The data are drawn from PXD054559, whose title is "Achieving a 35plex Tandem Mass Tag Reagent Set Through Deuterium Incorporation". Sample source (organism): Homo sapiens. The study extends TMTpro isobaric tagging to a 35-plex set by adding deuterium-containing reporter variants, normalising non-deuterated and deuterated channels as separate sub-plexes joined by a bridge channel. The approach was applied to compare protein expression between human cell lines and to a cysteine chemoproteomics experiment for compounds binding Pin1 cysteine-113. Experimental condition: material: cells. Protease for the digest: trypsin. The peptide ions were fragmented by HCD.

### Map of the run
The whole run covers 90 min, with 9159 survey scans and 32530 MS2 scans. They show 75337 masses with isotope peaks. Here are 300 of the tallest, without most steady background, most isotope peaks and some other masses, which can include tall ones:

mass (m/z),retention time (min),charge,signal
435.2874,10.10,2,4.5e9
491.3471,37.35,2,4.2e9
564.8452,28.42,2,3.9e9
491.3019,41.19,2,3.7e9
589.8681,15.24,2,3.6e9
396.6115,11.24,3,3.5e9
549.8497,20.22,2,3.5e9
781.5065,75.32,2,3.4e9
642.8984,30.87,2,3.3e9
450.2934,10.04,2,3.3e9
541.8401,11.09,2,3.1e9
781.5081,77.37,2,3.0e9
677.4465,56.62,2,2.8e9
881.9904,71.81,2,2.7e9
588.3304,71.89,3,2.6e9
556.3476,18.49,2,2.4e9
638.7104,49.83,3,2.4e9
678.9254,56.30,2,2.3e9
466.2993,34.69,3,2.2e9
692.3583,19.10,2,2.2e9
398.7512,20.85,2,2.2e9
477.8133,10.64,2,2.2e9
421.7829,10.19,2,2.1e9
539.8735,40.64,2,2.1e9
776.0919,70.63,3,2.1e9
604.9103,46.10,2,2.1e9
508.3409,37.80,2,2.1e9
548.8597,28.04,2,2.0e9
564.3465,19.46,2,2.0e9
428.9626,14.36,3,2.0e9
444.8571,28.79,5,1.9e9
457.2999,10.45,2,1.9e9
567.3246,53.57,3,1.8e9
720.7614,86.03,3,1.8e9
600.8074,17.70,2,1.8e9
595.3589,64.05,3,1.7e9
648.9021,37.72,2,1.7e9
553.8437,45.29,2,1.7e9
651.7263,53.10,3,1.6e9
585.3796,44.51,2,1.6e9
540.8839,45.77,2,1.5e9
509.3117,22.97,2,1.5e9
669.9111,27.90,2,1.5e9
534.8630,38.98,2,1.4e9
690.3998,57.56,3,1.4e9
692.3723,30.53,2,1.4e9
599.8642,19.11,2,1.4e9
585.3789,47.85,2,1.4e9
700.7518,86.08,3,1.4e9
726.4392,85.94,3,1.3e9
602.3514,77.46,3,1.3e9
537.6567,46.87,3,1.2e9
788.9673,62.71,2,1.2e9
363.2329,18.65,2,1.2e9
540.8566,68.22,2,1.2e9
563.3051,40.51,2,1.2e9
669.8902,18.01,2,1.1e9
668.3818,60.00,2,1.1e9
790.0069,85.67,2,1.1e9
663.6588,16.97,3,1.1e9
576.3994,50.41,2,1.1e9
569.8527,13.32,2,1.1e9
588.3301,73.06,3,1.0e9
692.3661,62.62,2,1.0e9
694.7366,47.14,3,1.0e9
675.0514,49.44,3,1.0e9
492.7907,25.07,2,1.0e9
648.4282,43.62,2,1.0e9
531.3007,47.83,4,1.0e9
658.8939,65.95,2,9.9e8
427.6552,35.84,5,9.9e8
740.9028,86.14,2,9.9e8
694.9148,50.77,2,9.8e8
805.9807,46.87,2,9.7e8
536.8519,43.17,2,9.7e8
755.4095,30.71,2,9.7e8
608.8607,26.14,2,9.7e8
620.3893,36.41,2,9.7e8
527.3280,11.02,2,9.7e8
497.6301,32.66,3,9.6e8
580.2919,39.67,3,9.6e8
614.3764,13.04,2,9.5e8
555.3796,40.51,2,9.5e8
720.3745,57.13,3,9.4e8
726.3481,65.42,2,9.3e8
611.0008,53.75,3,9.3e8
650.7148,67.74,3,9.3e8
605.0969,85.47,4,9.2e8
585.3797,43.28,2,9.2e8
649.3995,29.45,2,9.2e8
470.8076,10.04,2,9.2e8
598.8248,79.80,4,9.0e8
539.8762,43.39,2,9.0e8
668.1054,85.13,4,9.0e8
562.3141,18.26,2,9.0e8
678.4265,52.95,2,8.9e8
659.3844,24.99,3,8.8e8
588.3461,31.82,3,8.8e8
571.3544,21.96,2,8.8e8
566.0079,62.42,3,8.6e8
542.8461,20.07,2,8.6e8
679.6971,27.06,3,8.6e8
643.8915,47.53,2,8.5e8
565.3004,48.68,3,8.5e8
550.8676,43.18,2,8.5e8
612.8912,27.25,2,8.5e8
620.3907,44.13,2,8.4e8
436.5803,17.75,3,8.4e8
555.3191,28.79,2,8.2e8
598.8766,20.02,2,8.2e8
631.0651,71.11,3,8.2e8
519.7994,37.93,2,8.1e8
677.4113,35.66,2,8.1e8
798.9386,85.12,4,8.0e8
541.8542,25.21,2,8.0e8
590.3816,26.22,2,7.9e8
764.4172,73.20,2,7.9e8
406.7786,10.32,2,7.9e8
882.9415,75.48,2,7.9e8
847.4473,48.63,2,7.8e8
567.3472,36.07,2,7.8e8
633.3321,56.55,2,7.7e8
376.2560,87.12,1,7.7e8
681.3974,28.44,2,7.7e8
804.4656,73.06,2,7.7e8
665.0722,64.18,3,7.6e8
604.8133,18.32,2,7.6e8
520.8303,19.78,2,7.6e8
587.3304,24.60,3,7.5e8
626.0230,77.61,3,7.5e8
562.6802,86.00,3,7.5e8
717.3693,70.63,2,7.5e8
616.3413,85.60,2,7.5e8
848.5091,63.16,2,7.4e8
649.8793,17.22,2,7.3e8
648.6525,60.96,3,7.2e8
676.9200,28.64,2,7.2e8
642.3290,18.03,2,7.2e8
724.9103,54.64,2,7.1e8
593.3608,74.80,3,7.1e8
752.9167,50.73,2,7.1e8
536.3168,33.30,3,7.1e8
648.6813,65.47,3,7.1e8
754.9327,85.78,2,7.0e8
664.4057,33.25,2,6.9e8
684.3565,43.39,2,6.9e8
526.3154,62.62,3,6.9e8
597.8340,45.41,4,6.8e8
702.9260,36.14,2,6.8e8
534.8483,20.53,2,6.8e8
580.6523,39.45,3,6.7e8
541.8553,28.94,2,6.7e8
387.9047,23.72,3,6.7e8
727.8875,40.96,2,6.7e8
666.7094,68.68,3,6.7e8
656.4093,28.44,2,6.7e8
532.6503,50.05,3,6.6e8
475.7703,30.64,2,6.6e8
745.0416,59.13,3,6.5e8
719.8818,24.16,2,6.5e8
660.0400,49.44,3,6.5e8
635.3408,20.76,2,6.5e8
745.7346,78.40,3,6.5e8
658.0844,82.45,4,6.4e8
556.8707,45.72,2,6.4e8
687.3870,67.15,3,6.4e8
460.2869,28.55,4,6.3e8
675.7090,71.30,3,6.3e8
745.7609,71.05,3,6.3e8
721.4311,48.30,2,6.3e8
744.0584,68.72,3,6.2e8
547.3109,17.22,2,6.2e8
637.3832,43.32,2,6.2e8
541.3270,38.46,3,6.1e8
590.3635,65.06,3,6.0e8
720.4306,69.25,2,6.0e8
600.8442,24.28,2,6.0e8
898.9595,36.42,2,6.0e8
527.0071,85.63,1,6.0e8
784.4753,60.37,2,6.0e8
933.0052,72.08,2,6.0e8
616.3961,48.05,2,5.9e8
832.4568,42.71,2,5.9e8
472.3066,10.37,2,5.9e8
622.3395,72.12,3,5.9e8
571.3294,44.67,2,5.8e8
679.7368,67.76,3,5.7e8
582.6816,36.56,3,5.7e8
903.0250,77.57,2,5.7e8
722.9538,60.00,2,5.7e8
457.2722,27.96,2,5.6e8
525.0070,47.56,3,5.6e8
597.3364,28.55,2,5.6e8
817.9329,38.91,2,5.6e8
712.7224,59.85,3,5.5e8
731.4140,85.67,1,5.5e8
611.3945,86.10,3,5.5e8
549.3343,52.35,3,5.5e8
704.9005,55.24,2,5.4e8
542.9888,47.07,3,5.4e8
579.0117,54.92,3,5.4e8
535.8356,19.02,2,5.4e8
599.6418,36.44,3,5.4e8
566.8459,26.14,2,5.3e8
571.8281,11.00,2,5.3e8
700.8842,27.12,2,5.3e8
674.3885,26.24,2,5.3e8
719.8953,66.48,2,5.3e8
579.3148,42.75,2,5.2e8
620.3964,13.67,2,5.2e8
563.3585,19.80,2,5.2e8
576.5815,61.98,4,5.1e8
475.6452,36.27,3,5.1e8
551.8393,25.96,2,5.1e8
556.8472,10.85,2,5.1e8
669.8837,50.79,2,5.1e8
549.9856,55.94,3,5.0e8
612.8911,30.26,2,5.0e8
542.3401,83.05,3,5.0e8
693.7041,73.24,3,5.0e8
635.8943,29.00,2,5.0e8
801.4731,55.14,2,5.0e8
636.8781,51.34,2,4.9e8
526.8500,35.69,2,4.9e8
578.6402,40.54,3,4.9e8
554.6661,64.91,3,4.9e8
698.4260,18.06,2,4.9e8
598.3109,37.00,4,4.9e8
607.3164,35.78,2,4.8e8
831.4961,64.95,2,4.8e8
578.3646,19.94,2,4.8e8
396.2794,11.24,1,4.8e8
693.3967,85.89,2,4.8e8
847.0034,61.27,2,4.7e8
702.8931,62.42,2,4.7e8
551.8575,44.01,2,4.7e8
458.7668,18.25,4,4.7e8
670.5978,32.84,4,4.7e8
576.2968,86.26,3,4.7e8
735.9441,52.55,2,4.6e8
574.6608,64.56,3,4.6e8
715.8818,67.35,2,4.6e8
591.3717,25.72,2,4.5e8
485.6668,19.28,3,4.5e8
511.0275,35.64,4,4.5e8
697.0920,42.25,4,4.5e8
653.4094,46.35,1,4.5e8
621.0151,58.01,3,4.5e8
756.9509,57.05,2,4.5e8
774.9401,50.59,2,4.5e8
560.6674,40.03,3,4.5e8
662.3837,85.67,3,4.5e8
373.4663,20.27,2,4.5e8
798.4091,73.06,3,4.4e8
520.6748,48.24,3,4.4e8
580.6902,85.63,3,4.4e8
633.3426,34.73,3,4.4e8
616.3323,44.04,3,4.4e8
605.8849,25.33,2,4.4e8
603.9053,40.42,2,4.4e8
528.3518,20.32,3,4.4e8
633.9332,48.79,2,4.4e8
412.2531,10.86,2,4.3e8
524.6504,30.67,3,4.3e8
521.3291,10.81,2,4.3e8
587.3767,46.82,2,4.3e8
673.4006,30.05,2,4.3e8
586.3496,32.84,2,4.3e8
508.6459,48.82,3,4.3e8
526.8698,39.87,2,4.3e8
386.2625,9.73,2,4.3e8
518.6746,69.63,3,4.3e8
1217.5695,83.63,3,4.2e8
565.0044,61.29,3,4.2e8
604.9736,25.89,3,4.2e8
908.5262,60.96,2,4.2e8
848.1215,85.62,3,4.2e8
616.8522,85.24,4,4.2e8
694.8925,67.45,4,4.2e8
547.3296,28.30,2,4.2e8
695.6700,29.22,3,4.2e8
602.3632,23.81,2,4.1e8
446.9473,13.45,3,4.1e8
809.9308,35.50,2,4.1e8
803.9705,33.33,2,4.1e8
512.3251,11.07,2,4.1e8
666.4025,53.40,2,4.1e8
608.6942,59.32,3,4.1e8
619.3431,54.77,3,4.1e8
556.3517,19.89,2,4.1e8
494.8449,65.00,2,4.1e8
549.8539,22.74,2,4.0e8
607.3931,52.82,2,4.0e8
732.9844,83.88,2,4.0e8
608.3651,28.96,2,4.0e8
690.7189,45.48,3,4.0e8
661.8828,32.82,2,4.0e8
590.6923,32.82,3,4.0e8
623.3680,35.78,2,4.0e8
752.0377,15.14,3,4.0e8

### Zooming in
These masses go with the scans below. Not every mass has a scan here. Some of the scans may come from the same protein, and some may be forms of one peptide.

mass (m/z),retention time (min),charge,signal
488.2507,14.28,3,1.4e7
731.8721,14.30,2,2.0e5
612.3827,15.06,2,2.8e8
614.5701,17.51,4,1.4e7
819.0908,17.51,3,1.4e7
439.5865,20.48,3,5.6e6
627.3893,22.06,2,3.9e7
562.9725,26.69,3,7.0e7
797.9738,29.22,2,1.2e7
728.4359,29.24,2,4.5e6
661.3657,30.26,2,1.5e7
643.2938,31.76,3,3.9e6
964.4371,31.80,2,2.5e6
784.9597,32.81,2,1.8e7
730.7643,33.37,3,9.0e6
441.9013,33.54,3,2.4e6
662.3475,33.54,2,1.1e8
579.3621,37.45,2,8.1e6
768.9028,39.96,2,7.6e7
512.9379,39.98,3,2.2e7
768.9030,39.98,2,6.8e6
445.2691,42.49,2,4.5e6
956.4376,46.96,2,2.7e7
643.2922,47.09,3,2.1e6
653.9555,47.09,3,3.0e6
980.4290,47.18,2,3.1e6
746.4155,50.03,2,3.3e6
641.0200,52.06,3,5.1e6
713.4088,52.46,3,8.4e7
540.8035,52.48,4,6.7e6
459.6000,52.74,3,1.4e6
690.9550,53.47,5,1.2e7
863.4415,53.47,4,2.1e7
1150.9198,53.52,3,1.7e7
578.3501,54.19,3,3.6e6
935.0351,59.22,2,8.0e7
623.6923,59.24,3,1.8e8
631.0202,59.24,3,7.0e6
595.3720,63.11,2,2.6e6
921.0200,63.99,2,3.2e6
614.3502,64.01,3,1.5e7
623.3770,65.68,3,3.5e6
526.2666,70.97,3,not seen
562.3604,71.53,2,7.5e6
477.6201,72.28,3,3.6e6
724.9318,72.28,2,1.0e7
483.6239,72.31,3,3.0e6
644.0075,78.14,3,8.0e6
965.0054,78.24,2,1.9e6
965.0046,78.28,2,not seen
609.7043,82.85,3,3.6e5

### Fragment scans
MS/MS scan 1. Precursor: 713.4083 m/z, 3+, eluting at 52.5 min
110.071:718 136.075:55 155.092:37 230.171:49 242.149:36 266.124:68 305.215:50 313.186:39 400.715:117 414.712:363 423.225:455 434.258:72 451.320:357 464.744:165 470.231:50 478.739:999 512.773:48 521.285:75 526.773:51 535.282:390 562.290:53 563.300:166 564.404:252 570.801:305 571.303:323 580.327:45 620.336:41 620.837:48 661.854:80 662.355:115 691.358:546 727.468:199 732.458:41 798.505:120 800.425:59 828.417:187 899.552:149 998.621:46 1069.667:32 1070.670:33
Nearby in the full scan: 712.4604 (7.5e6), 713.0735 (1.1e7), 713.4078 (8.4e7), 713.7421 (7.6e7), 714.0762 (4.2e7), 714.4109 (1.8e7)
Possible sequences:
1) [TMTpro]-EEQHQLAVTAYLK[TMTpro] (99%)
From: Eukaryotic translation initiation factor 3 subunit A (EIF3A, Q14152)
Peak annotations: 478.739 is b5^2+, 110.071 is imm H, 691.358 is b3, 535.282 is b6^2+, 414.712 is b4^2+, 451.320 is y1, 571.303 is b7^2+ isotope, 570.801 is b7^2+, 564.404 is y2, 727.468 is y3, 828.417 is b4, 563.300 is b2, 899.552 is y5, 798.505 is y4, 662.355 is b9-18^2+ isotope, 661.854 is b9-18^2+, 434.258 is b1, 266.124 is internal QH, 800.425 is a4, 136.075 is imm Y, 562.290 is b7-17^2+, 526.773 is b6-17^2+, 305.215 is whole tag, 470.231 is b5-17^2+, 620.837 is b8^2+ isotope, 998.621 is y6, 620.336 is b8^2+, 313.186 is internal QLA, 242.149 is internal QL, 1070.670 is y7 isotope, 1069.667 is y7

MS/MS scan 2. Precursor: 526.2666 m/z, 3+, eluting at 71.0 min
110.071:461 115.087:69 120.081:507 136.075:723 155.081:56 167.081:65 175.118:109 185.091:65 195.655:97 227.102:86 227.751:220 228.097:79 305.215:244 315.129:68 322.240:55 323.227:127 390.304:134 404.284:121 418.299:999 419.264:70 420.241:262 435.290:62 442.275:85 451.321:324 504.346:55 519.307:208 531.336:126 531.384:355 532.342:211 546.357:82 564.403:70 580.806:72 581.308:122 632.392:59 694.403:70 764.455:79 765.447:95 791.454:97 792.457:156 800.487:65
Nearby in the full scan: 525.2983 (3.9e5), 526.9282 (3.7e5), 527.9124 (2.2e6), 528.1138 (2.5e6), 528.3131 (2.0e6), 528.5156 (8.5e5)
Possible sequences: none found

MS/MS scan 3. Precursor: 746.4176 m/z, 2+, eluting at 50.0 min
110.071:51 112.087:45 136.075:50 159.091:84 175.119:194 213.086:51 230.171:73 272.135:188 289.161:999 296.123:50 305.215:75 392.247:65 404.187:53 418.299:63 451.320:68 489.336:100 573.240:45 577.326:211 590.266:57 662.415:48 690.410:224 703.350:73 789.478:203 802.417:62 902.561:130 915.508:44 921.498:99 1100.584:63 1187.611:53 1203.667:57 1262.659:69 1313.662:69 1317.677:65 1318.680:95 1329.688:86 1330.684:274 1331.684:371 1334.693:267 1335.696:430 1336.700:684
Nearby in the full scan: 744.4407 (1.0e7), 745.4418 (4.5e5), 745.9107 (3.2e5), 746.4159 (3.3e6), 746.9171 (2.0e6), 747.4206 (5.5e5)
Possible sequences:
1) [TMTpro]-SGQIVLWDNR (99%)
From: Cytoplasmic dynein 1 intermediate chain 2 (DYNC1I2, Q13409) (or a close relative)
Peak annotations: 289.161 is y2, 690.410 is b4, 577.326 is b3, 789.478 is b5, 175.119 is y1, 272.135 is y2-17, 902.561 is b6, 159.091 is imm W, 305.215 is whole tag, 703.350 is y5, 392.247 is b1, 1100.584 is y9, 802.417 is y6, 1203.667 is b8, 590.266 is y4, 404.187 is y3, 662.415 is a4, 112.087 is imm R-17, 573.240 is y4-17, 915.508 is y7

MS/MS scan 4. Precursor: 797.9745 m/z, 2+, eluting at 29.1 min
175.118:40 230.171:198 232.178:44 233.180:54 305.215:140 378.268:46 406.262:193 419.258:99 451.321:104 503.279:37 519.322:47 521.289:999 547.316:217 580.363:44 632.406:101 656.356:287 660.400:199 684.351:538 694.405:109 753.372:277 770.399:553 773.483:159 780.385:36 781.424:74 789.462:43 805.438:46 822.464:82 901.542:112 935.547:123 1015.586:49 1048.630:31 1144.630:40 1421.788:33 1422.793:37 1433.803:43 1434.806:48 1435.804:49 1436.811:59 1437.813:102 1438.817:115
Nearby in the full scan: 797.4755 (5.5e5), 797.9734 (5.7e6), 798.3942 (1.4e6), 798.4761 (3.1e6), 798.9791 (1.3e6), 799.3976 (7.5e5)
Possible sequences:
1) [TMTpro]-NQILQNEK[TMTpro] (99%)
From: Myosin-10 (MYH10, P35580)
Peak annotations: 547.316 is b2, 660.400 is b3, 773.483 is b4, 305.215 is whole tag, 935.547 is y5, 901.542 is b5, 694.405 is y3, 451.321 is y1, 632.406 is a3, 419.258 is b1, 822.464 is y4, 1015.586 is b6, 519.322 is a2, 805.438 is y4-17, 580.363 is y2, 789.462 is prec-17^2+, 1144.630 is b7, 1048.630 is y6

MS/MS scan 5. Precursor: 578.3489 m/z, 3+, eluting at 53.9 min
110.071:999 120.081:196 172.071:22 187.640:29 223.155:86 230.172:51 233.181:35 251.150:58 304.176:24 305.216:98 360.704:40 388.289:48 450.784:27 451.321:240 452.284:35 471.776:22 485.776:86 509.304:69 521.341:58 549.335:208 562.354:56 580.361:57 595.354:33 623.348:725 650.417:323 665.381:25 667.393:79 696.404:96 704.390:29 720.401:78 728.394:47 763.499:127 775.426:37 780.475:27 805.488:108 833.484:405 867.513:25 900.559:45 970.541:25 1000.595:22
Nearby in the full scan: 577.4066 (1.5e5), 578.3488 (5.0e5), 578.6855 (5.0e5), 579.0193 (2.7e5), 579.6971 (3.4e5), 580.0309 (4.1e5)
Possible sequences:
1) [TMTpro]-FGNPLHIAQK[TMTpro] (99%)
From: Nuclear factor related to kappa-B-binding protein (NFRKB, Q6P4R8)
Peak annotations: 110.071 is imm H, 623.348 is b3, 833.484 is b5, 650.417 is y3, 451.321 is y1, 120.081 is imm F, 763.499 is y4, 805.488 is a5, 305.216 is whole tag, 485.776 is b6^2+, 223.155 is internal LH-28, 720.401 is b4, 509.304 is b2, 251.150 is internal LH, 562.354 is y2-17, 900.559 is y5, 452.284 is b1, 595.354 is a3, 450.784 is y5^2+, 970.541 is b6, 172.071 is internal GN

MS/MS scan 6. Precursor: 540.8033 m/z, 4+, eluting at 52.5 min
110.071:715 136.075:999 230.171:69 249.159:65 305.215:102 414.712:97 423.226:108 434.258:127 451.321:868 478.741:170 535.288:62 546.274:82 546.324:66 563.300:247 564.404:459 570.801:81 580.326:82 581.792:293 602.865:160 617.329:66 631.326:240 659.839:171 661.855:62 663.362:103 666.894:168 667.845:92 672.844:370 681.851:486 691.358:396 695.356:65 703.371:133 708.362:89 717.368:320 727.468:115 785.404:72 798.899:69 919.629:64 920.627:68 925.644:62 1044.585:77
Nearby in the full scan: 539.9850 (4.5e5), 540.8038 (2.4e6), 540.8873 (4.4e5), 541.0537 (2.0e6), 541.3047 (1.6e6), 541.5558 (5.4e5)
Possible sequences: no peptide assigned

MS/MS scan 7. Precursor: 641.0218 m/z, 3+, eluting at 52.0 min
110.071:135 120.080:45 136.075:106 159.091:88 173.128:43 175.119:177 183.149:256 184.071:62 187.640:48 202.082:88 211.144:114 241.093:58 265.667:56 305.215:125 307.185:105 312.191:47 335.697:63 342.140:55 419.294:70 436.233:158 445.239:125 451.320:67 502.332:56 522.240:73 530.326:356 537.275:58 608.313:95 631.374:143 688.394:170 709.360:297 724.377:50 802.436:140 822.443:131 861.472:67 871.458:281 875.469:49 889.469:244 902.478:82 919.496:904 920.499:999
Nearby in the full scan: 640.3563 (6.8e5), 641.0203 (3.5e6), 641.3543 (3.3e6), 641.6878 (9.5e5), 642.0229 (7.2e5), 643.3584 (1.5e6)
Possible sequences:
1) [TMTpro]-PQTGNSIPLTATNFR (99%)
From: Nuclear factor related to kappa-B-binding protein (NFRKB, Q6P4R8)
Peak annotations: 920.499 is y8 isotope, 919.496 is y8, 530.326 is b2, 709.360 is y6, 871.458 is b6-18, 183.149 is internal IP-28, 889.469 is b6, 175.119 is y1, 688.394 is b4, 436.233 is y3, 631.374 is b3, 802.436 is b5, 822.443 is y7, 305.215 is whole tag, 211.144 is internal IP, 608.313 is y5, 202.082 is internal NS, 902.478 is y8-17, 861.472 is a6, 184.071 is internal NS-18, 537.275 is y4, 502.332 is a2, 312.191 is internal PLT, 120.080 is imm F

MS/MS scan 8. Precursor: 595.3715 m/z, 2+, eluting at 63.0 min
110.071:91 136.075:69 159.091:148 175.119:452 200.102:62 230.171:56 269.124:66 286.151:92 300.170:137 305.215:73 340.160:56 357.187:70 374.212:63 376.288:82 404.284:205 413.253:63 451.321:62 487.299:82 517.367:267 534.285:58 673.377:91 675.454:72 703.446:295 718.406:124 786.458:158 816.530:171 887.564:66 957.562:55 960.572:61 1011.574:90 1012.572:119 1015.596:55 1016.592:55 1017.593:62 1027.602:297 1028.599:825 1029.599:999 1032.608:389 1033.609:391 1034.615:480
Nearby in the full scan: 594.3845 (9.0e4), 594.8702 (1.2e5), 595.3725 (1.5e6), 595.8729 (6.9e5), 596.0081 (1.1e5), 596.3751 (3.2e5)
Possible sequences:
1) [TMTpro]-VLWLAQR (99%)
From: Adhesion G protein-coupled receptor A3 (ADGRA3, Q8IWK6)
Peak annotations: 175.119 is y1, 703.446 is b3, 517.367 is b2, 404.284 is b1, 816.530 is b4, 786.458 is y6, 159.091 is imm W, 286.151 is y2-17, 673.377 is y5, 376.288 is a1, 487.299 is y4, 305.215 is whole tag, 675.454 is a3, 357.187 is y3-17, 887.564 is b5, 374.212 is y3, 413.253 is internal LWL

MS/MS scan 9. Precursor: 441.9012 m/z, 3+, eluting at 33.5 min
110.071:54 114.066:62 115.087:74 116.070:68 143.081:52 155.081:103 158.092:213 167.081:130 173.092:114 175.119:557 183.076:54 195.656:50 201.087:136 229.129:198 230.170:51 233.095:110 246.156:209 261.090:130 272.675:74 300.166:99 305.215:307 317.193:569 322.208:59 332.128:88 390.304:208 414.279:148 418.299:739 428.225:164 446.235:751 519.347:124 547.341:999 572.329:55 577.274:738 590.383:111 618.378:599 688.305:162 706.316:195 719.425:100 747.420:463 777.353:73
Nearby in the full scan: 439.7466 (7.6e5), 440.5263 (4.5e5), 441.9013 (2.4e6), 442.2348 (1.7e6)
Possible sequences:
1) [TMTpro]-LEAEMEAAR (99%)
From: Paraspeckle component 1 (PSPC1, Q8WXF1)
Peak annotations: 547.341 is b2, 446.235 is y4, 418.299 is b1, 577.274 is y5, 618.378 is b3, 317.193 is y3, 175.119 is y1, 747.420 is b4, 305.215 is whole tag, 158.092 is y1-17, 246.156 is y2, 390.304 is a1, 229.129 is y2-17, 706.316 is y6, 428.225 is y4-18, 688.305 is y6-18, 201.087 is internal EA, 261.090 is internal EM, 519.347 is a2, 173.092 is internal EA-28, 590.383 is a3, 233.095 is internal EM-28, 719.425 is a4, 300.166 is y3-17, 332.128 is internal AEM, 115.087 is internal AA-28, 777.353 is y7, 183.076 is internal EA-18, 143.081 is internal AA

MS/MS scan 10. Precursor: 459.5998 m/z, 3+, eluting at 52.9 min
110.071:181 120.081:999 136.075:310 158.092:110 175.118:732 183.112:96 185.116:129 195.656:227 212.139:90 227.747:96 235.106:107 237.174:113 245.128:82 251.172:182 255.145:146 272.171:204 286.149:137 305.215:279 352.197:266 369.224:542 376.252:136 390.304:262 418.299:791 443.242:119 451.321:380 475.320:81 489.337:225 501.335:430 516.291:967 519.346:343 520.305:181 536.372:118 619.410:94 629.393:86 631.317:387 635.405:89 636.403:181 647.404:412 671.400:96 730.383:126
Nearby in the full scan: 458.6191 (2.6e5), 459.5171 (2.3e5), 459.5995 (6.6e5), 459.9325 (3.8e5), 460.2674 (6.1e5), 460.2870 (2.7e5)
Possible sequences:
1) [TMTpro]-ITQVDFPPR (99%)
From: Cytoplasmic dynein 1 intermediate chain 2 (DYNC1I2, Q13409)
Peak annotations: 120.081 is imm F, 516.291 is y4, 418.299 is b1, 175.118 is y1, 369.224 is y3, 501.335 is b2-18, 647.404 is b3, 631.317 is y5, 519.346 is b2, 305.215 is whole tag, 352.197 is y3-17, 390.304 is a1, 272.171 is y2, 255.145 is y2-17, 185.116 is y3^2+, 730.383 is y6, 158.092 is y1-17, 619.410 is a3, 629.393 is b3-18, 245.128 is internal FP

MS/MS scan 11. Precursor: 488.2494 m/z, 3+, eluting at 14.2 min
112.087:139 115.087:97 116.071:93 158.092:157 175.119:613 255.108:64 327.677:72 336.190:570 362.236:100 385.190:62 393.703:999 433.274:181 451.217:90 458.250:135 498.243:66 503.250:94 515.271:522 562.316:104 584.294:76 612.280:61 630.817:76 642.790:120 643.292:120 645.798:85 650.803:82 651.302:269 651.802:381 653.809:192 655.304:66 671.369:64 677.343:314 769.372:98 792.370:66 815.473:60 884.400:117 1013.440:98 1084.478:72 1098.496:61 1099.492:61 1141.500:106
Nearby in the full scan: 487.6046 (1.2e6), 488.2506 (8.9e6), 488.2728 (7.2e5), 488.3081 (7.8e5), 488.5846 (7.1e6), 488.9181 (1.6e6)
Possible sequences:
1) [TMTpro]-GAEDDRGPWR (99%)
From: Eukaryotic translation initiation factor 3 subunit A (EIF3A, Q14152)
Peak annotations: 393.703 is y6^2+, 175.119 is y1, 336.190 is y5^2+, 515.271 is y4, 677.343 is b4, 433.274 is b2, 158.092 is y1-17, 112.087 is imm R-17, 458.250 is y3, 884.400 is y7-17, 562.316 is b3, 362.236 is b1, 769.372 is y6-17, 1013.440 is y8-17, 503.250 is b7^2+, 451.217 is y7^2+, 327.677 is y5-17^2+, 1084.478 is y9-17, 498.243 is y4-17, 792.370 is b5, 671.369 is y5, 385.190 is y6-17^2+

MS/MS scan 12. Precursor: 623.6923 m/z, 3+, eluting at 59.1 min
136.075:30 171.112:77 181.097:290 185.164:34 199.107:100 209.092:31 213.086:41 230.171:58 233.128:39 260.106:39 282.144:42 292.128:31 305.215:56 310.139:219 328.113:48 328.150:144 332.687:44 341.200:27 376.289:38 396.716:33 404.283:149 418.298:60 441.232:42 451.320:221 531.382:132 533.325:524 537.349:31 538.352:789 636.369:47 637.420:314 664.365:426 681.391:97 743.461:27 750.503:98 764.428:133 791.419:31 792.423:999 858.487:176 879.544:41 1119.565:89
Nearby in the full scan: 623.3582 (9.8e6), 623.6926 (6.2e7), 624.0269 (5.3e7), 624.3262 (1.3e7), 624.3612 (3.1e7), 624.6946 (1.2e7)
Possible sequences:
1) [TMTpro]-VEMQPTELVSK[TMTpro] (99%)
From: Band 4.1-like protein 2 (EPB41L2, O43491)
Peak annotations: 792.423 is b4, 538.352 is y2, 533.325 is b2, 664.365 is b3, 637.420 is y3, 181.097 is internal PT-18, 451.320 is y1, 310.139 is internal PTE-18, 404.283 is b1, 328.150 is internal PTE, 764.428 is a4, 199.107 is internal PT, 750.503 is y4, 1119.565 is b7, 171.112 is internal PT-28, 305.215 is whole tag, 636.369 is a3, 441.232 is internal PTEL, 879.544 is y5, 260.106 is internal MQ, 376.289 is a1

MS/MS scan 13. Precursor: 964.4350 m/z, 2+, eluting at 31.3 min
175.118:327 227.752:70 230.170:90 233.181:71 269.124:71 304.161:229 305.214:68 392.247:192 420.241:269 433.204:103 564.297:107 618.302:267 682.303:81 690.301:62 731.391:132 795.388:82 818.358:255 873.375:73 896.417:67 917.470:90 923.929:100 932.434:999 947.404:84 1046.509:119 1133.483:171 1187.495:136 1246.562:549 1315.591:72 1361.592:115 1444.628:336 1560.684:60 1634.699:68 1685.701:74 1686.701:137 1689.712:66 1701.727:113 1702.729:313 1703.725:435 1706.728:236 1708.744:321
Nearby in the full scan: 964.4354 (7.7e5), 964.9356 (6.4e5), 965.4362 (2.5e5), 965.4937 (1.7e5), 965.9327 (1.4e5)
Possible sequences:
1) [TMTpro]-DM[Oxidation]DLWEQQEEER (99%)
From: Eukaryotic translation initiation factor 3 subunit A (EIF3A, Q14152)
Peak annotations: 932.434 is prec-64^2+, 1246.562 is y9, 1444.628 is y11-64, 175.118 is y1, 420.241 is b1, 618.302 is b3-64, 818.358 is y6, 304.161 is y2, 392.247 is a1, 1133.483 is y8, 731.391 is b4-64, 1046.509 is b6-64, 1361.592 is y10, 433.204 is y3, 917.470 is b5-64, 947.404 is y7, 795.388 is b4, 682.303 is b3, 305.214 is whole tag, 690.301 is y5

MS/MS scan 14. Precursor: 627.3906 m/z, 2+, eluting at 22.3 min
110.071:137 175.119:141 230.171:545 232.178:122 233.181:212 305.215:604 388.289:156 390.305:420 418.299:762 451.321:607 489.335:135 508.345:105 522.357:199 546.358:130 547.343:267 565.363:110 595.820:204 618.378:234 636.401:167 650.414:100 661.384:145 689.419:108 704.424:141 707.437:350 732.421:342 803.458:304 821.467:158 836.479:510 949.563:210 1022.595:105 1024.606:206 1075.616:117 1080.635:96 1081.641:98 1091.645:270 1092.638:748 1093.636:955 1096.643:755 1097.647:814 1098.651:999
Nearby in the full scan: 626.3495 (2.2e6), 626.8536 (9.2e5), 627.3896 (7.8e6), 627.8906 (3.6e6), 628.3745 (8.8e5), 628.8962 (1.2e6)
Possible sequences:
1) [TMTpro]-LEGGAAK[TMTpro] (99%)
From: Band 4.1-like protein 2 (EPB41L2, O43491)
Peak annotations: 418.299 is b1, 451.321 is y1, 305.215 is whole tag, 836.479 is y6, 390.305 is a1, 707.437 is y5, 732.421 is b5, 803.458 is b6, 547.343 is b2, 618.378 is prec-18^2+, 522.357 is y2, 661.384 is b4, 704.424 is a5, 650.414 is y4

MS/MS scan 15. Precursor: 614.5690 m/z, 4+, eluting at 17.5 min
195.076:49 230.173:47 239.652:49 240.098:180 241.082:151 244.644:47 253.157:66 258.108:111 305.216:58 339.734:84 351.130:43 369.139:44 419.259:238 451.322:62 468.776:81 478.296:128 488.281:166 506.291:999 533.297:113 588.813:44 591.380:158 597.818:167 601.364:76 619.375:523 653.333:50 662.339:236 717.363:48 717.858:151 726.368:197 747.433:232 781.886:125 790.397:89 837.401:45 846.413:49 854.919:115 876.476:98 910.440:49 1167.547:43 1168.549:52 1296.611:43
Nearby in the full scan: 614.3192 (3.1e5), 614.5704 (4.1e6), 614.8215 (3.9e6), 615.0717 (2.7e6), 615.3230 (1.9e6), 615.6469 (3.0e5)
Possible sequences:
1) [TMTpro]-NSLQEQQEEEEEARK[TMTpro] (99%)
From: Myosin-10 (MYH10, P35580)
Peak annotations: 506.291 is b2, 619.375 is b3, 419.259 is b1, 662.339 is y8^2+, 747.433 is b4, 726.368 is y9^2+, 240.098 is internal QE-18, 597.818 is y7^2+, 488.281 is b2-18, 591.380 is a3, 717.858 is y9-17^2+, 478.296 is a2, 781.886 is y10-17^2+, 854.919 is y11^2+, 533.297 is y6^2+, 258.108 is internal QE, 876.476 is b5, 790.397 is y10^2+, 339.734 is y3^2+, 468.776 is y5^2+, 601.364 is b3-18, 451.322 is y1, 305.216 is whole tag, 653.333 is y8-18^2+, 846.413 is y11-17^2+, 910.440 is y12-17^2+, 717.363 is y9-18^2+, 588.813 is y7-18^2+

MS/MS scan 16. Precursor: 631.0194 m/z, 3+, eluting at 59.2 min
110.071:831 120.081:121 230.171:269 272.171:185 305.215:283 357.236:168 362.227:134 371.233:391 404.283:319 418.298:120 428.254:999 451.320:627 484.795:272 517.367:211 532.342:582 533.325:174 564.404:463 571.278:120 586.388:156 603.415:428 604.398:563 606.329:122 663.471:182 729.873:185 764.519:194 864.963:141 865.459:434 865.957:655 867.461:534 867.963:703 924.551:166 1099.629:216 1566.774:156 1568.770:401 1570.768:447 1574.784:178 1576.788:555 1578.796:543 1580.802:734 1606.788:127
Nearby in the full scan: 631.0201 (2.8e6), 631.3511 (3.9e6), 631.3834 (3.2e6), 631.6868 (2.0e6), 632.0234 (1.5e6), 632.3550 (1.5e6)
Possible sequences:
1) [TMTpro]-VEMQPTELVSK[TMTpro] with a sodium ion in place of a proton (+21.982 Da) (unlocalised) (40%)
2) anything else (60%)
From: Band 4.1-like protein 2 (EPB41L2, O43491), if the peptide is right
Peak annotations: 451.320 is y1, 404.283 is b1, 305.215 is whole tag, 1099.629 is y7, 533.325 is b2

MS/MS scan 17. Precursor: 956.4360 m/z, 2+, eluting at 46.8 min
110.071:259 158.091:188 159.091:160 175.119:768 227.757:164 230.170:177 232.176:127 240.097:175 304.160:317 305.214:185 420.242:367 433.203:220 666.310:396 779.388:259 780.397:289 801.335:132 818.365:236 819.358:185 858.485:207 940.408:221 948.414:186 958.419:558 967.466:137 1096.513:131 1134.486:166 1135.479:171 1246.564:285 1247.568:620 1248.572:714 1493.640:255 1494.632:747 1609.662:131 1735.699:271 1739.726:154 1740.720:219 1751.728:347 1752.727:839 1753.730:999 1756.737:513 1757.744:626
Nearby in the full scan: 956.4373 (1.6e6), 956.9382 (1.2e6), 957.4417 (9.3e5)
Relative to scan 13, this peptide measures about 16.00 Da lighter. Recurring here: scan 13's b1, y1, y2, y3, y6 and y9. Moved by the same mass: that scan's b3 to 666.310, b4 to 779.388.
Possible sequences:
1) [TMTpro]-DMDLWEQQEEER (99%)
From: Eukaryotic translation initiation factor 3 subunit A (EIF3A, Q14152)
Peak annotations: 175.119 is y1, 666.310 is b3, 420.242 is b1, 304.160 is y2, 1246.564 is y9, 779.388 is b4, 818.365 is y6, 433.203 is y3, 158.091 is y1-17, 305.214 is whole tag, 159.091 is imm W, 801.335 is y6-17

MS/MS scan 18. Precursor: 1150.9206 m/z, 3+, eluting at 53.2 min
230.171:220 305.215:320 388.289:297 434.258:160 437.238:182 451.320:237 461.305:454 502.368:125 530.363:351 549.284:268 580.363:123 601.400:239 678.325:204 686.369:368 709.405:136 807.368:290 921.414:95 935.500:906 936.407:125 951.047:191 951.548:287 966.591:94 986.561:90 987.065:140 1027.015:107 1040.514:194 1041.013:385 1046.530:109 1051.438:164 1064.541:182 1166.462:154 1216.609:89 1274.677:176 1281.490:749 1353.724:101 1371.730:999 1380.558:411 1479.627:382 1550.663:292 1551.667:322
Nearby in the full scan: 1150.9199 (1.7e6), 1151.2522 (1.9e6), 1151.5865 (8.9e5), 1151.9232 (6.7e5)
Possible sequences:
1) [TMTpro]-EDEEEDDDVVAPK[TMTpro]PPIEPEEEK[TMTpro] (99%)
From: Cytoplasmic dynein 1 intermediate chain 2 (DYNC1I2, Q13409)
Peak annotations: 1371.730 is y9, 935.500 is y5, 1281.490 is b8, 1380.558 is b9, 1041.013 is b13^2+ isotope, 1479.627 is b10, 686.369 is y9^2+, 530.363 is internal PK[TMTpro], 1551.667 is b11 isotope, 305.215 is whole tag, 1550.663 is b11, 807.368 is b4, 951.548 is y11^2+ isotope, 549.284 is b2, 601.400 is internal APK[TMTpro], 451.320 is y1, 678.325 is b3, 1040.514 is b13^2+, 951.047 is y11^2+, 437.238 is internal PPIE, 1064.541 is y6, 1274.677 is y8, 1051.438 is b6, 434.258 is b1, 1166.462 is b7, 987.065 is y12^2+ isotope, 709.405 is y3, 502.368 is internal PK[TMTpro]-28, 936.407 is b5, 580.363 is y2, 1046.530 is y6-18, 1353.724 is y9-18, 966.591 is internal PK[TMTpro]PPIE, 986.561 is y12^2+

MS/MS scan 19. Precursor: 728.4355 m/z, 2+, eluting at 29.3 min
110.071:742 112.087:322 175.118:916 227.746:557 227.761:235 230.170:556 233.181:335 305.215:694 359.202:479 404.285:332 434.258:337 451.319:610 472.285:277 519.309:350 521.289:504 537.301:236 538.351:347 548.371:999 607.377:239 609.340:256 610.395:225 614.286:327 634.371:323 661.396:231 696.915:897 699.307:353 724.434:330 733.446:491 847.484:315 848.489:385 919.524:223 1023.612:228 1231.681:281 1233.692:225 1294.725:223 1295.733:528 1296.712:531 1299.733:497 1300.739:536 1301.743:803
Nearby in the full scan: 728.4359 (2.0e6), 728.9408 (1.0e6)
Possible sequences:
1) [TMTpro]-ESIVNASK[TMTpro] (99%)
From: Copine-8 (CPNE8, Q86YQ8)
Peak annotations: 305.215 is whole tag, 451.319 is y1, 521.289 is b2, 733.446 is b4, 538.351 is y2, 434.258 is b1, 634.371 is b3, 847.484 is b5

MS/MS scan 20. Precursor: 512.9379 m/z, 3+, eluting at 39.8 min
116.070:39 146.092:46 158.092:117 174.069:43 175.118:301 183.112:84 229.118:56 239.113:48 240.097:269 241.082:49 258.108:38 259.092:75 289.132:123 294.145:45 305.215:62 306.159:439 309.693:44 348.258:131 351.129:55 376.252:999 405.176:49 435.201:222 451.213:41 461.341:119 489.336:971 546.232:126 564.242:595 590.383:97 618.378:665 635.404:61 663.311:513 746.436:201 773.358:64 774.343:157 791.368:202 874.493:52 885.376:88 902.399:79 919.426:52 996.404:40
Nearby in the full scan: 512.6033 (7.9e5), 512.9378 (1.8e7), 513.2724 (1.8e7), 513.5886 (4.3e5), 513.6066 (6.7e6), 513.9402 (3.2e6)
Possible sequences:
1) [TMTpro]-ALEQQVEEMR (99%)
From: Myosin-10 (MYH10, P35580)
Peak annotations: 376.252 is b1, 489.336 is b2, 618.378 is b3, 564.242 is y4, 663.311 is y5, 306.159 is y2, 175.118 is y1, 240.097 is internal EQ-18, 435.201 is y3, 791.368 is y6, 746.436 is b4, 774.343 is y6-17, 348.258 is a1, 546.232 is y4-18, 289.132 is y2-17, 461.341 is a2, 158.092 is y1-17, 590.383 is a3, 902.399 is y7-17, 259.092 is internal EE, 773.358 is y6-18, 305.215 is whole tag, 229.118 is internal VE, 874.493 is b5, 919.426 is y7, 241.082 is internal EE-18, 451.213 is y7-18^2+, 258.108 is internal EQ

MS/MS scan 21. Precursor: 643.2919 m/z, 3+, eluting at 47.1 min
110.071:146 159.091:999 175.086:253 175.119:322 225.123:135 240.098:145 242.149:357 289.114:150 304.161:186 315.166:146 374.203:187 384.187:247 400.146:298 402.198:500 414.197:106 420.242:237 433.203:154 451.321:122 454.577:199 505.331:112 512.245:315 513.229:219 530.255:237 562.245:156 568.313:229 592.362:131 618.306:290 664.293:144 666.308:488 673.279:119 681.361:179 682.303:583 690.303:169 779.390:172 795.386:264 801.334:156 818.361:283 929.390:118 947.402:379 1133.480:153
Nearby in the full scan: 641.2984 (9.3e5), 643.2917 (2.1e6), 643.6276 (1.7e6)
Same neutral mass as scan 13, in a different charge state, but 16 min later. Shared peaks include scan 13's b4, y1, y2, y3, y5, y6, y7 and y8.
Possible sequences:
1) [TMTpro]-DM[Oxidation]DLWEQQEEER (99%)
From: Eukaryotic translation initiation factor 3 subunit A (EIF3A, Q14152)
Peak annotations: 159.091 is imm W, 682.303 is b3, 947.402 is y7, 175.119 is y1, 618.306 is b3-64, 818.361 is y6, 795.386 is b4, 420.242 is b1, 304.161 is y2, 690.303 is y5, 801.334 is y6-17, 562.245 is y4, 433.203 is y3, 1133.480 is y8, 664.293 is b3-18, 673.279 is y5-17, 929.390 is y7-18

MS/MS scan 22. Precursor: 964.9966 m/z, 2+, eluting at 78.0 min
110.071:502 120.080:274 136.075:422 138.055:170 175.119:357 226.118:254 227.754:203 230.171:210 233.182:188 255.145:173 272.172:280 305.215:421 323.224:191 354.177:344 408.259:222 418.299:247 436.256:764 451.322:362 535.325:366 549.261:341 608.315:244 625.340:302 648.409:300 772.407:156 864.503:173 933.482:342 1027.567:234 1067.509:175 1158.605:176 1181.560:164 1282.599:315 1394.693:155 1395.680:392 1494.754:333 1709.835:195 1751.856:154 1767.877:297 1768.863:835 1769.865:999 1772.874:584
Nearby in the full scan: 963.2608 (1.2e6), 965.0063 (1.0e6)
Possible sequences:
1) [TMTpro]-MVLTNYMFPQQPR (90%)
From: Erbin (ERBIN, Q96RT1)
Peak annotations: 436.256 is b1, 136.075 is imm Y, 305.215 is whole tag, 535.325 is b2, 175.119 is y1, 354.177 is internal PQQ, 625.340 is y5, 648.409 is b3, 272.172 is y2, 120.080 is imm F, 608.315 is y5-17, 408.259 is a1, 255.145 is y2-17, 772.407 is y6, 1394.693 is y11

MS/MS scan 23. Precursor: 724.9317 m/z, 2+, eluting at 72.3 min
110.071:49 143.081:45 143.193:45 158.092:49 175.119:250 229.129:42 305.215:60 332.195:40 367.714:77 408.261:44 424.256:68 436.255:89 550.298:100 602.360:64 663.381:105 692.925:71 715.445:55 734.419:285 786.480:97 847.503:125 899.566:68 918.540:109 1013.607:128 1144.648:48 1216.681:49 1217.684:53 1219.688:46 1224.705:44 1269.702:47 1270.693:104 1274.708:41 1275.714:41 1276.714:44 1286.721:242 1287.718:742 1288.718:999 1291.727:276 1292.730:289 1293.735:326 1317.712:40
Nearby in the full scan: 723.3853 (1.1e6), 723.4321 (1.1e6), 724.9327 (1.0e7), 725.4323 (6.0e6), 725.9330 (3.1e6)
Possible sequences:
1) [TMTpro]-MNLAIALTAAR (99%)
From: Glycerol-3-phosphate dehydrogenase, mitochondrial (GPD2, P43304)
Peak annotations: 734.419 is b4, 175.119 is y1, 1013.607 is y10, 847.503 is b5, 918.540 is b6, 663.381 is b3, 550.298 is b2, 786.480 is y8, 436.255 is b1, 899.566 is y9, 602.360 is y6, 305.215 is whole tag, 715.445 is y7, 158.092 is y1-17, 408.261 is a1, 229.129 is y2-17

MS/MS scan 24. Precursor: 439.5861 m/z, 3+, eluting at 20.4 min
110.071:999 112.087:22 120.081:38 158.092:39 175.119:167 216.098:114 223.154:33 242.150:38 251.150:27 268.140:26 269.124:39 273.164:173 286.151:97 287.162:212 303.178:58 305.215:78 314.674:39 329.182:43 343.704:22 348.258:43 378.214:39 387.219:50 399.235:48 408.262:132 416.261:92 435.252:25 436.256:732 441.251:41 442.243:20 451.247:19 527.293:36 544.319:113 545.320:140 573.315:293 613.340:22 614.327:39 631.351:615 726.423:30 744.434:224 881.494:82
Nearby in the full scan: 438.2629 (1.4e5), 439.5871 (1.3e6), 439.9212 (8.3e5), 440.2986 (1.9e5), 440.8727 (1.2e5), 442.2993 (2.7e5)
Possible sequences:
1) [TMTpro]-MHLSQIQR (99%)
From: Eukaryotic translation initiation factor 3 subunit A (EIF3A, Q14152)
Peak annotations: 110.071 is imm H, 436.256 is b1, 631.351 is y5, 573.315 is b2, 744.434 is y6, 287.162 is b2^2+, 175.119 is y1, 545.320 is a2, 408.262 is a1, 216.098 is internal SQ, 544.319 is y4, 286.151 is y2-17, 416.261 is y3, 881.494 is y7, 305.215 is whole tag, 303.178 is y2, 387.219 is b4^2+, 399.235 is y3-17, 329.182 is internal LSQ, 441.251 is y7^2+, 614.327 is y5-17, 158.092 is y1-17, 378.214 is b4-18^2+, 242.150 is internal QI, 527.293 is y4-17, 223.154 is internal HL-28, 726.423 is y6-18, 251.150 is internal HL, 343.704 is b3^2+, 613.340 is y5-18, 112.087 is imm R-17, 442.243 is b5-18^2+, 451.247 is b5^2+

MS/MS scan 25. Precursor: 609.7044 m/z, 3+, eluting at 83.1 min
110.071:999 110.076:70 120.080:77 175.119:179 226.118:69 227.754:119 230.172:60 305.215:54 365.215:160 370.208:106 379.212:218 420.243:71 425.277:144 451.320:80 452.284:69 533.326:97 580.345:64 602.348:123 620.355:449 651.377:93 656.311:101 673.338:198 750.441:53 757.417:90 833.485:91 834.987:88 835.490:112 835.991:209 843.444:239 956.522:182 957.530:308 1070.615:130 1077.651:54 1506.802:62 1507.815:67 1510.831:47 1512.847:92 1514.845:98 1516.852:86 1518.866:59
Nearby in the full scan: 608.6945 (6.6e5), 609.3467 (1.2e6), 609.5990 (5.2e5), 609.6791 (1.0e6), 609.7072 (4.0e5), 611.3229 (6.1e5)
Possible sequences: unknown

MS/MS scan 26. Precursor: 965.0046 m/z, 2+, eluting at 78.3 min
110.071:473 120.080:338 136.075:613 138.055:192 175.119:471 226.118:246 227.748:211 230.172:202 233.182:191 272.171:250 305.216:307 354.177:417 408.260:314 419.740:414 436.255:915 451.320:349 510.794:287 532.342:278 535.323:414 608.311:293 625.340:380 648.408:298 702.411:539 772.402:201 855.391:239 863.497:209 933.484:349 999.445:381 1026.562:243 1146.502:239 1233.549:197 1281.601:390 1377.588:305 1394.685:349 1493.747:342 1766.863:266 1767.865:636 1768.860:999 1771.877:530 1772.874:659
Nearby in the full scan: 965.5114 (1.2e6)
The same precursor as scan 22 and at about the same time. Recurring here: that scan's b1, b2, b3, y1, y2, y5, y6 and y11.
Possible sequences:
1) [TMTpro]-MVLTNYMFPQQPR (99%)
From: Erbin (ERBIN, Q96RT1)
Peak annotations: 436.255 is b1, 136.075 is imm Y, 175.119 is y1, 354.177 is internal PQQ, 535.323 is b2, 1281.601 is y10, 625.340 is y5, 1394.685 is y11, 1493.747 is y12, 120.080 is imm F, 408.260 is a1, 305.216 is whole tag, 648.408 is b3, 608.311 is y5-17, 272.171 is y2, 226.118 is internal PQ, 1026.562 is b6, 863.497 is b5, 772.402 is y6

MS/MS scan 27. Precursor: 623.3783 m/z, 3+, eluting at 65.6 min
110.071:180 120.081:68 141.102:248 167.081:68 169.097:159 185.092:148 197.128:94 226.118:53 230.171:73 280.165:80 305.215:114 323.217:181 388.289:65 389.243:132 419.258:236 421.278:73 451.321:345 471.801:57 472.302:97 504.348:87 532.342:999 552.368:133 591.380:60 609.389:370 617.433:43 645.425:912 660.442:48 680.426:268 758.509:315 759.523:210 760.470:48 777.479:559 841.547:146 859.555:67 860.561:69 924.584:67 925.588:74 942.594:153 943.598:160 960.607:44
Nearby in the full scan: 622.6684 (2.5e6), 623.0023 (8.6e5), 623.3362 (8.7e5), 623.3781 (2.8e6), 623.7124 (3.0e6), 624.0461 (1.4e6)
Possible sequences:
1) [TMTpro]-NIILTTMPAGTK[TMTpro] (99%)
From: Nuclear factor related to kappa-B-binding protein (NFRKB, Q6P4R8)
Peak annotations: 532.342 is b2, 645.425 is b3, 777.479 is y5, 609.389 is y3, 451.321 is y1, 758.509 is b4, 680.426 is y4, 141.102 is internal PA-28, 419.258 is b1, 943.598 is b6-18 isotope, 169.097 is internal PA, 942.594 is b6-18, 841.547 is b5-18, 552.368 is y2, 389.243 is y5^2+, 305.215 is whole tag, 504.348 is a2, 860.561 is b5 isotope, 859.555 is b5, 591.380 is y3-18, 226.118 is internal PAG, 960.607 is b6, 617.433 is a3

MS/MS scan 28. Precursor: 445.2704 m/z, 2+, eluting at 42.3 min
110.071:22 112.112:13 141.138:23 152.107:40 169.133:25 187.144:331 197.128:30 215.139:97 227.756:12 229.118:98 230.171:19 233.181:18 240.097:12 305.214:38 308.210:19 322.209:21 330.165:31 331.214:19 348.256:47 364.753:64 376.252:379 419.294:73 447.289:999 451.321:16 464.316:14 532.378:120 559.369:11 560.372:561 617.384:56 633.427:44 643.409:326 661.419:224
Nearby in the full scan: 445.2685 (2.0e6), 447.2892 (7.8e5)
Possible sequences: no confident match

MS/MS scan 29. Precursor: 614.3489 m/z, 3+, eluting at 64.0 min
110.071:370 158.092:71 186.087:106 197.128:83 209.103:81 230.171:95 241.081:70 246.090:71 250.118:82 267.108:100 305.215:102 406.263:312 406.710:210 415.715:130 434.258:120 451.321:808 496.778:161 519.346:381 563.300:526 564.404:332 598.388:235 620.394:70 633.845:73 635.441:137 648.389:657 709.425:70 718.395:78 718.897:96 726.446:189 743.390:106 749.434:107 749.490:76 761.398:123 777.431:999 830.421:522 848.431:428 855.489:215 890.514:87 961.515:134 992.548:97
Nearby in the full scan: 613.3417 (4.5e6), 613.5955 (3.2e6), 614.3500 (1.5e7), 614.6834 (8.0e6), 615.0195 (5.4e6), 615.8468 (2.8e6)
Possible sequences:
1) [TMTpro]-EEPTSIMNAIK[TMTpro] (99%)
From: PWWP domain-containing protein 2A (PWWP2A, Q96N64)
Peak annotations: 451.321 is y1, 563.300 is b2, 830.421 is b5-18, 848.431 is b5, 564.404 is y2, 406.263 is a1, 635.441 is y3, 961.515 is b6, 761.398 is b4, 434.258 is b1, 186.087 is internal NA, 743.390 is b4-18, 305.215 is whole tag, 749.490 is y4, 158.092 is internal NA-28, 246.090 is internal MN

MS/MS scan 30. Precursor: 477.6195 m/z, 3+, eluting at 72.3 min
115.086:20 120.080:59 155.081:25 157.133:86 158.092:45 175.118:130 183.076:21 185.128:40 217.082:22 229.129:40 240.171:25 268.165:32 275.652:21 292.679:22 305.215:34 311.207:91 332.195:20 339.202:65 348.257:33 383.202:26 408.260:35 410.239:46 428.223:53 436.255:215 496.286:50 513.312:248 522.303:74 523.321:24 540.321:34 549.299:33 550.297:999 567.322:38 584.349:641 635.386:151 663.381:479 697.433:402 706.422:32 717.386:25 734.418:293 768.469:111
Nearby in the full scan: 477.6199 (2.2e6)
Against scan 23, this peptide measures about 18.01 Da lighter. Recurring here: scan 23's b1, b2, b3, b4 and y1. Moved by the same mass: that scan's y6 to 584.349, y7 to 697.433, y8 to 768.469.
Possible sequences:
1) [TMTpro]-MNLAIALT[Dehydrated]AAR (85%)
2) anything else (15%)
From: Glycerol-3-phosphate dehydrogenase, mitochondrial (GPD2, P43304)
Peak annotations: 550.297 is b2, 584.349 is y6, 663.381 is b3, 697.433 is y7, 734.418 is b4, 513.312 is y5, 436.255 is b1, 635.386 is a3, 175.118 is y1, 768.469 is y8, 157.133 is internal LA-28, 522.303 is a2, 339.202 is internal ALT[Dehydrated]A, 496.286 is y5-17, 158.092 is y1-17, 229.129 is y2-17, 185.128 is internal LA, 567.322 is y6-17, 408.260 is a1, 305.215 is whole tag, 706.422 is a4, 268.165 is internal ALT[Dehydrated], 383.202 is y4-17, 155.081 is internal T[Dehydrated]A, 717.386 is b4-17, 292.679 is y6^2+

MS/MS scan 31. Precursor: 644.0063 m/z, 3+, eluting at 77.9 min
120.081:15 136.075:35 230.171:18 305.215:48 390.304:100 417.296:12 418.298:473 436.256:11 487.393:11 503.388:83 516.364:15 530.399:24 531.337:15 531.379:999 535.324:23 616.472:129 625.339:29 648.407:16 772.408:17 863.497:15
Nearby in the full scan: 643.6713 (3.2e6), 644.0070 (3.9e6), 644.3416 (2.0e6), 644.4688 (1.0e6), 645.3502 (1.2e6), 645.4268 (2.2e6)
Possible sequences:
1) [TMTpro]-MVLTNYMFPQQPR at M+1 (90%)
From: Erbin (ERBIN, Q96RT1)
Peak annotations: 305.215 is whole tag, 136.075 is imm Y, 625.339 is y5, 535.324 is b2, 772.408 is y6, 648.407 is b3, 863.497 is b5, 120.081 is imm F, 436.256 is b1

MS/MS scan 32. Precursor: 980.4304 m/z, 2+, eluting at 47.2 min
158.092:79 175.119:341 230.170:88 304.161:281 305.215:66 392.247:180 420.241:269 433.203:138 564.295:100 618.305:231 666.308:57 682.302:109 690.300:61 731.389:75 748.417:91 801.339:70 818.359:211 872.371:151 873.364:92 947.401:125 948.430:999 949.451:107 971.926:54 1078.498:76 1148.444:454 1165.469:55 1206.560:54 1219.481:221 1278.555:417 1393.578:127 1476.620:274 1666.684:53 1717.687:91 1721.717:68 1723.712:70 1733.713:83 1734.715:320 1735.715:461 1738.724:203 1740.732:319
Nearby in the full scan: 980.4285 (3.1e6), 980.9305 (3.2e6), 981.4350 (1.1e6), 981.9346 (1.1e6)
Against scan 13, the neutral mass is about 31.99 Da heavier. Recurring here: scan 13's b1, b3, y1, y2, y3, y5, y6 and y7. Moved by the same mass: that scan's y8 to 1165.469, y9 to 1278.555, y10 to 1393.578.
Possible sequences:
1) [TMTpro]-DM[Oxidation]DLW[Dioxidation]EQQEEER (90%)
From: Eukaryotic translation initiation factor 3 subunit A (EIF3A, Q14152)
Peak annotations: 948.430 is prec-64^2+, 1148.444 is y8-17, 1278.555 is y9, 175.119 is y1, 304.161 is y2, 1476.620 is y11-64, 420.241 is b1, 618.305 is b3-64, 818.359 is y6, 392.247 is a1, 433.203 is y3, 1393.578 is y10, 947.401 is y7, 682.302 is b3, 949.451 is b5-64, 158.092 is y1-17, 1078.498 is b6-64, 731.389 is b4-64, 801.339 is y6-17, 305.215 is whole tag, 690.300 is y5, 1165.469 is y8, 1206.560 is b7-64, 971.926 is prec-17^2+

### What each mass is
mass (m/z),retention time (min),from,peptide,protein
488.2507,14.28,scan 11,[TMTpro]-GAEDDRGPWR,EIF3A
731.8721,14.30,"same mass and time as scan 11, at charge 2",[TMTpro]-GAEDDRGPWR,EIF3A
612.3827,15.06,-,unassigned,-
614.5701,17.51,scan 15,[TMTpro]-NSLQEQQEEEEEARK[TMTpro],MYH10
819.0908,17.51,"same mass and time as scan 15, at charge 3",[TMTpro]-NSLQEQQEEEEEARK[TMTpro],MYH10
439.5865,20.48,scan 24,[TMTpro]-MHLSQIQR,EIF3A
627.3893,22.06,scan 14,[TMTpro]-LEGGAAK[TMTpro],EPB41L2
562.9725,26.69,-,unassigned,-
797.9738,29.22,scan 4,[TMTpro]-NQILQNEK[TMTpro],MYH10
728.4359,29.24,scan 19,[TMTpro]-ESIVNASK[TMTpro],CPNE8
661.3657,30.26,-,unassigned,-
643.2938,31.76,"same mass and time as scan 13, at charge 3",[TMTpro]-DM[Oxidation]DLWEQQEEER,EIF3A
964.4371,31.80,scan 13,[TMTpro]-DM[Oxidation]DLWEQQEEER,EIF3A
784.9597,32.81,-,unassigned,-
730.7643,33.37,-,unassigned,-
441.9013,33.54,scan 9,[TMTpro]-LEAEMEAAR,PSPC1
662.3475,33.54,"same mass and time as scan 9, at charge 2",[TMTpro]-LEAEMEAAR,PSPC1
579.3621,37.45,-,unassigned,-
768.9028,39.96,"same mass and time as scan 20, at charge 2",[TMTpro]-ALEQQVEEMR,MYH10
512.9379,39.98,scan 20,[TMTpro]-ALEQQVEEMR,MYH10
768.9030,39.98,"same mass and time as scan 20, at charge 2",[TMTpro]-ALEQQVEEMR,MYH10
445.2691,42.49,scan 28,unassigned,-
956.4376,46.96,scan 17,[TMTpro]-DMDLWEQQEEER,EIF3A
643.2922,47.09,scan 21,[TMTpro]-DM[Oxidation]DLWEQQEEER,EIF3A
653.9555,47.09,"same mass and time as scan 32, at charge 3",[TMTpro]-DM[Oxidation]DLW[Dioxidation]EQQEEER,EIF3A
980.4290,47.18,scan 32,[TMTpro]-DM[Oxidation]DLW[Dioxidation]EQQEEER,EIF3A
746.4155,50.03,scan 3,[TMTpro]-SGQIVLWDNR,DYNC1I2 (or a close relative)
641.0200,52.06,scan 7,[TMTpro]-PQTGNSIPLTATNFR,NFRKB
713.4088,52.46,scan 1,[TMTpro]-EEQHQLAVTAYLK[TMTpro],EIF3A
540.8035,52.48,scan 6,unassigned,-
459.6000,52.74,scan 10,[TMTpro]-ITQVDFPPR,DYNC1I2
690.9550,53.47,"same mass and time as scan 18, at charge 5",[TMTpro]-EDEEEDDDVVAPK[TMTpro]PPIEPEEEK[TMTpro],DYNC1I2
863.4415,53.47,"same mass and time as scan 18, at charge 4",[TMTpro]-EDEEEDDDVVAPK[TMTpro]PPIEPEEEK[TMTpro],DYNC1I2
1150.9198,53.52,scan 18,[TMTpro]-EDEEEDDDVVAPK[TMTpro]PPIEPEEEK[TMTpro],DYNC1I2
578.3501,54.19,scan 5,[TMTpro]-FGNPLHIAQK[TMTpro],NFRKB
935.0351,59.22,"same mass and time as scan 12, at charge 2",[TMTpro]-VEMQPTELVSK[TMTpro],EPB41L2
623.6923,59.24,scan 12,[TMTpro]-VEMQPTELVSK[TMTpro],EPB41L2
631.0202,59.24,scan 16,"[TMTpro]-VEMQPTELVSK[TMTpro] plus a sodium ion in place of a proton (+21.982 Da), site not determined (only a guess)","EPB41L2, if the peptide is right"
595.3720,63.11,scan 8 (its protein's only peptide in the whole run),[TMTpro]-VLWLAQR,ADGRA3 (rests on one peptide)
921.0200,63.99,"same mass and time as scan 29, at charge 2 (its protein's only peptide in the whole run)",[TMTpro]-EEPTSIMNAIK[TMTpro],PWWP2A (rests on one peptide)
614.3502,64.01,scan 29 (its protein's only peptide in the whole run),[TMTpro]-EEPTSIMNAIK[TMTpro],PWWP2A (rests on one peptide)
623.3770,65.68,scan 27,[TMTpro]-NIILTTMPAGTK[TMTpro],NFRKB
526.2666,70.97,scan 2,unassigned,-
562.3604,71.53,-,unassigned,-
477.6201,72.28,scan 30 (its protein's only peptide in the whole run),[TMTpro]-MNLAIALT[Dehydrated]AAR,GPD2 (rests on one peptide)
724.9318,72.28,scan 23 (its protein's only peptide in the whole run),[TMTpro]-MNLAIALTAAR,GPD2 (rests on one peptide)
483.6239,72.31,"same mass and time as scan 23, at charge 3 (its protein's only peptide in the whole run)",[TMTpro]-MNLAIALTAAR,GPD2 (rests on one peptide)
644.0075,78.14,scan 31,[TMTpro]-MVLTNYMFPQQPR at M+1,ERBIN
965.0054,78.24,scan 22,[TMTpro]-MVLTNYMFPQQPR,ERBIN
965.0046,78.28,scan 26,[TMTpro]-MVLTNYMFPQQPR,ERBIN
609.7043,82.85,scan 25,unassigned,-

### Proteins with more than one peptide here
- Scans 1, 11, 13, 17, 21, 24 and 32: 4 peptides of Eukaryotic translation initiation factor 3 subunit A (EIF3A, Q14152). These scans cover residues 203-210, 547-559, 721-732 and 1132-1141 of its 1382 residues.
- Scans 3, 10 and 18: 3 peptides of Cytoplasmic dynein 1 intermediate chain 2 (DYNC1I2, Q13409). These scans cover residues 143-151, 170-191 and 354-363 of its 638 residues. 1 of the peptides could also come from a close relative.
- Scans 4, 15 and 20: 3 peptides of Myosin-10 (MYH10, P35580). These scans cover residues 938-945, 1346-1360 and 1536-1545 of its 1976 residues.
- Scans 5, 7 and 27: 3 peptides of Nuclear factor related to kappa-B-binding protein (NFRKB, Q6P4R8). These scans cover residues 100-109, 932-946 and 1220-1231 of its 1299 residues.
- Scans 12 and 14: 2 peptides of Band 4.1-like protein 2 (EPB41L2, O43491). These scans cover residues 161-171 and 185-191 of its 1005 residues. Scan 16 may belong here too.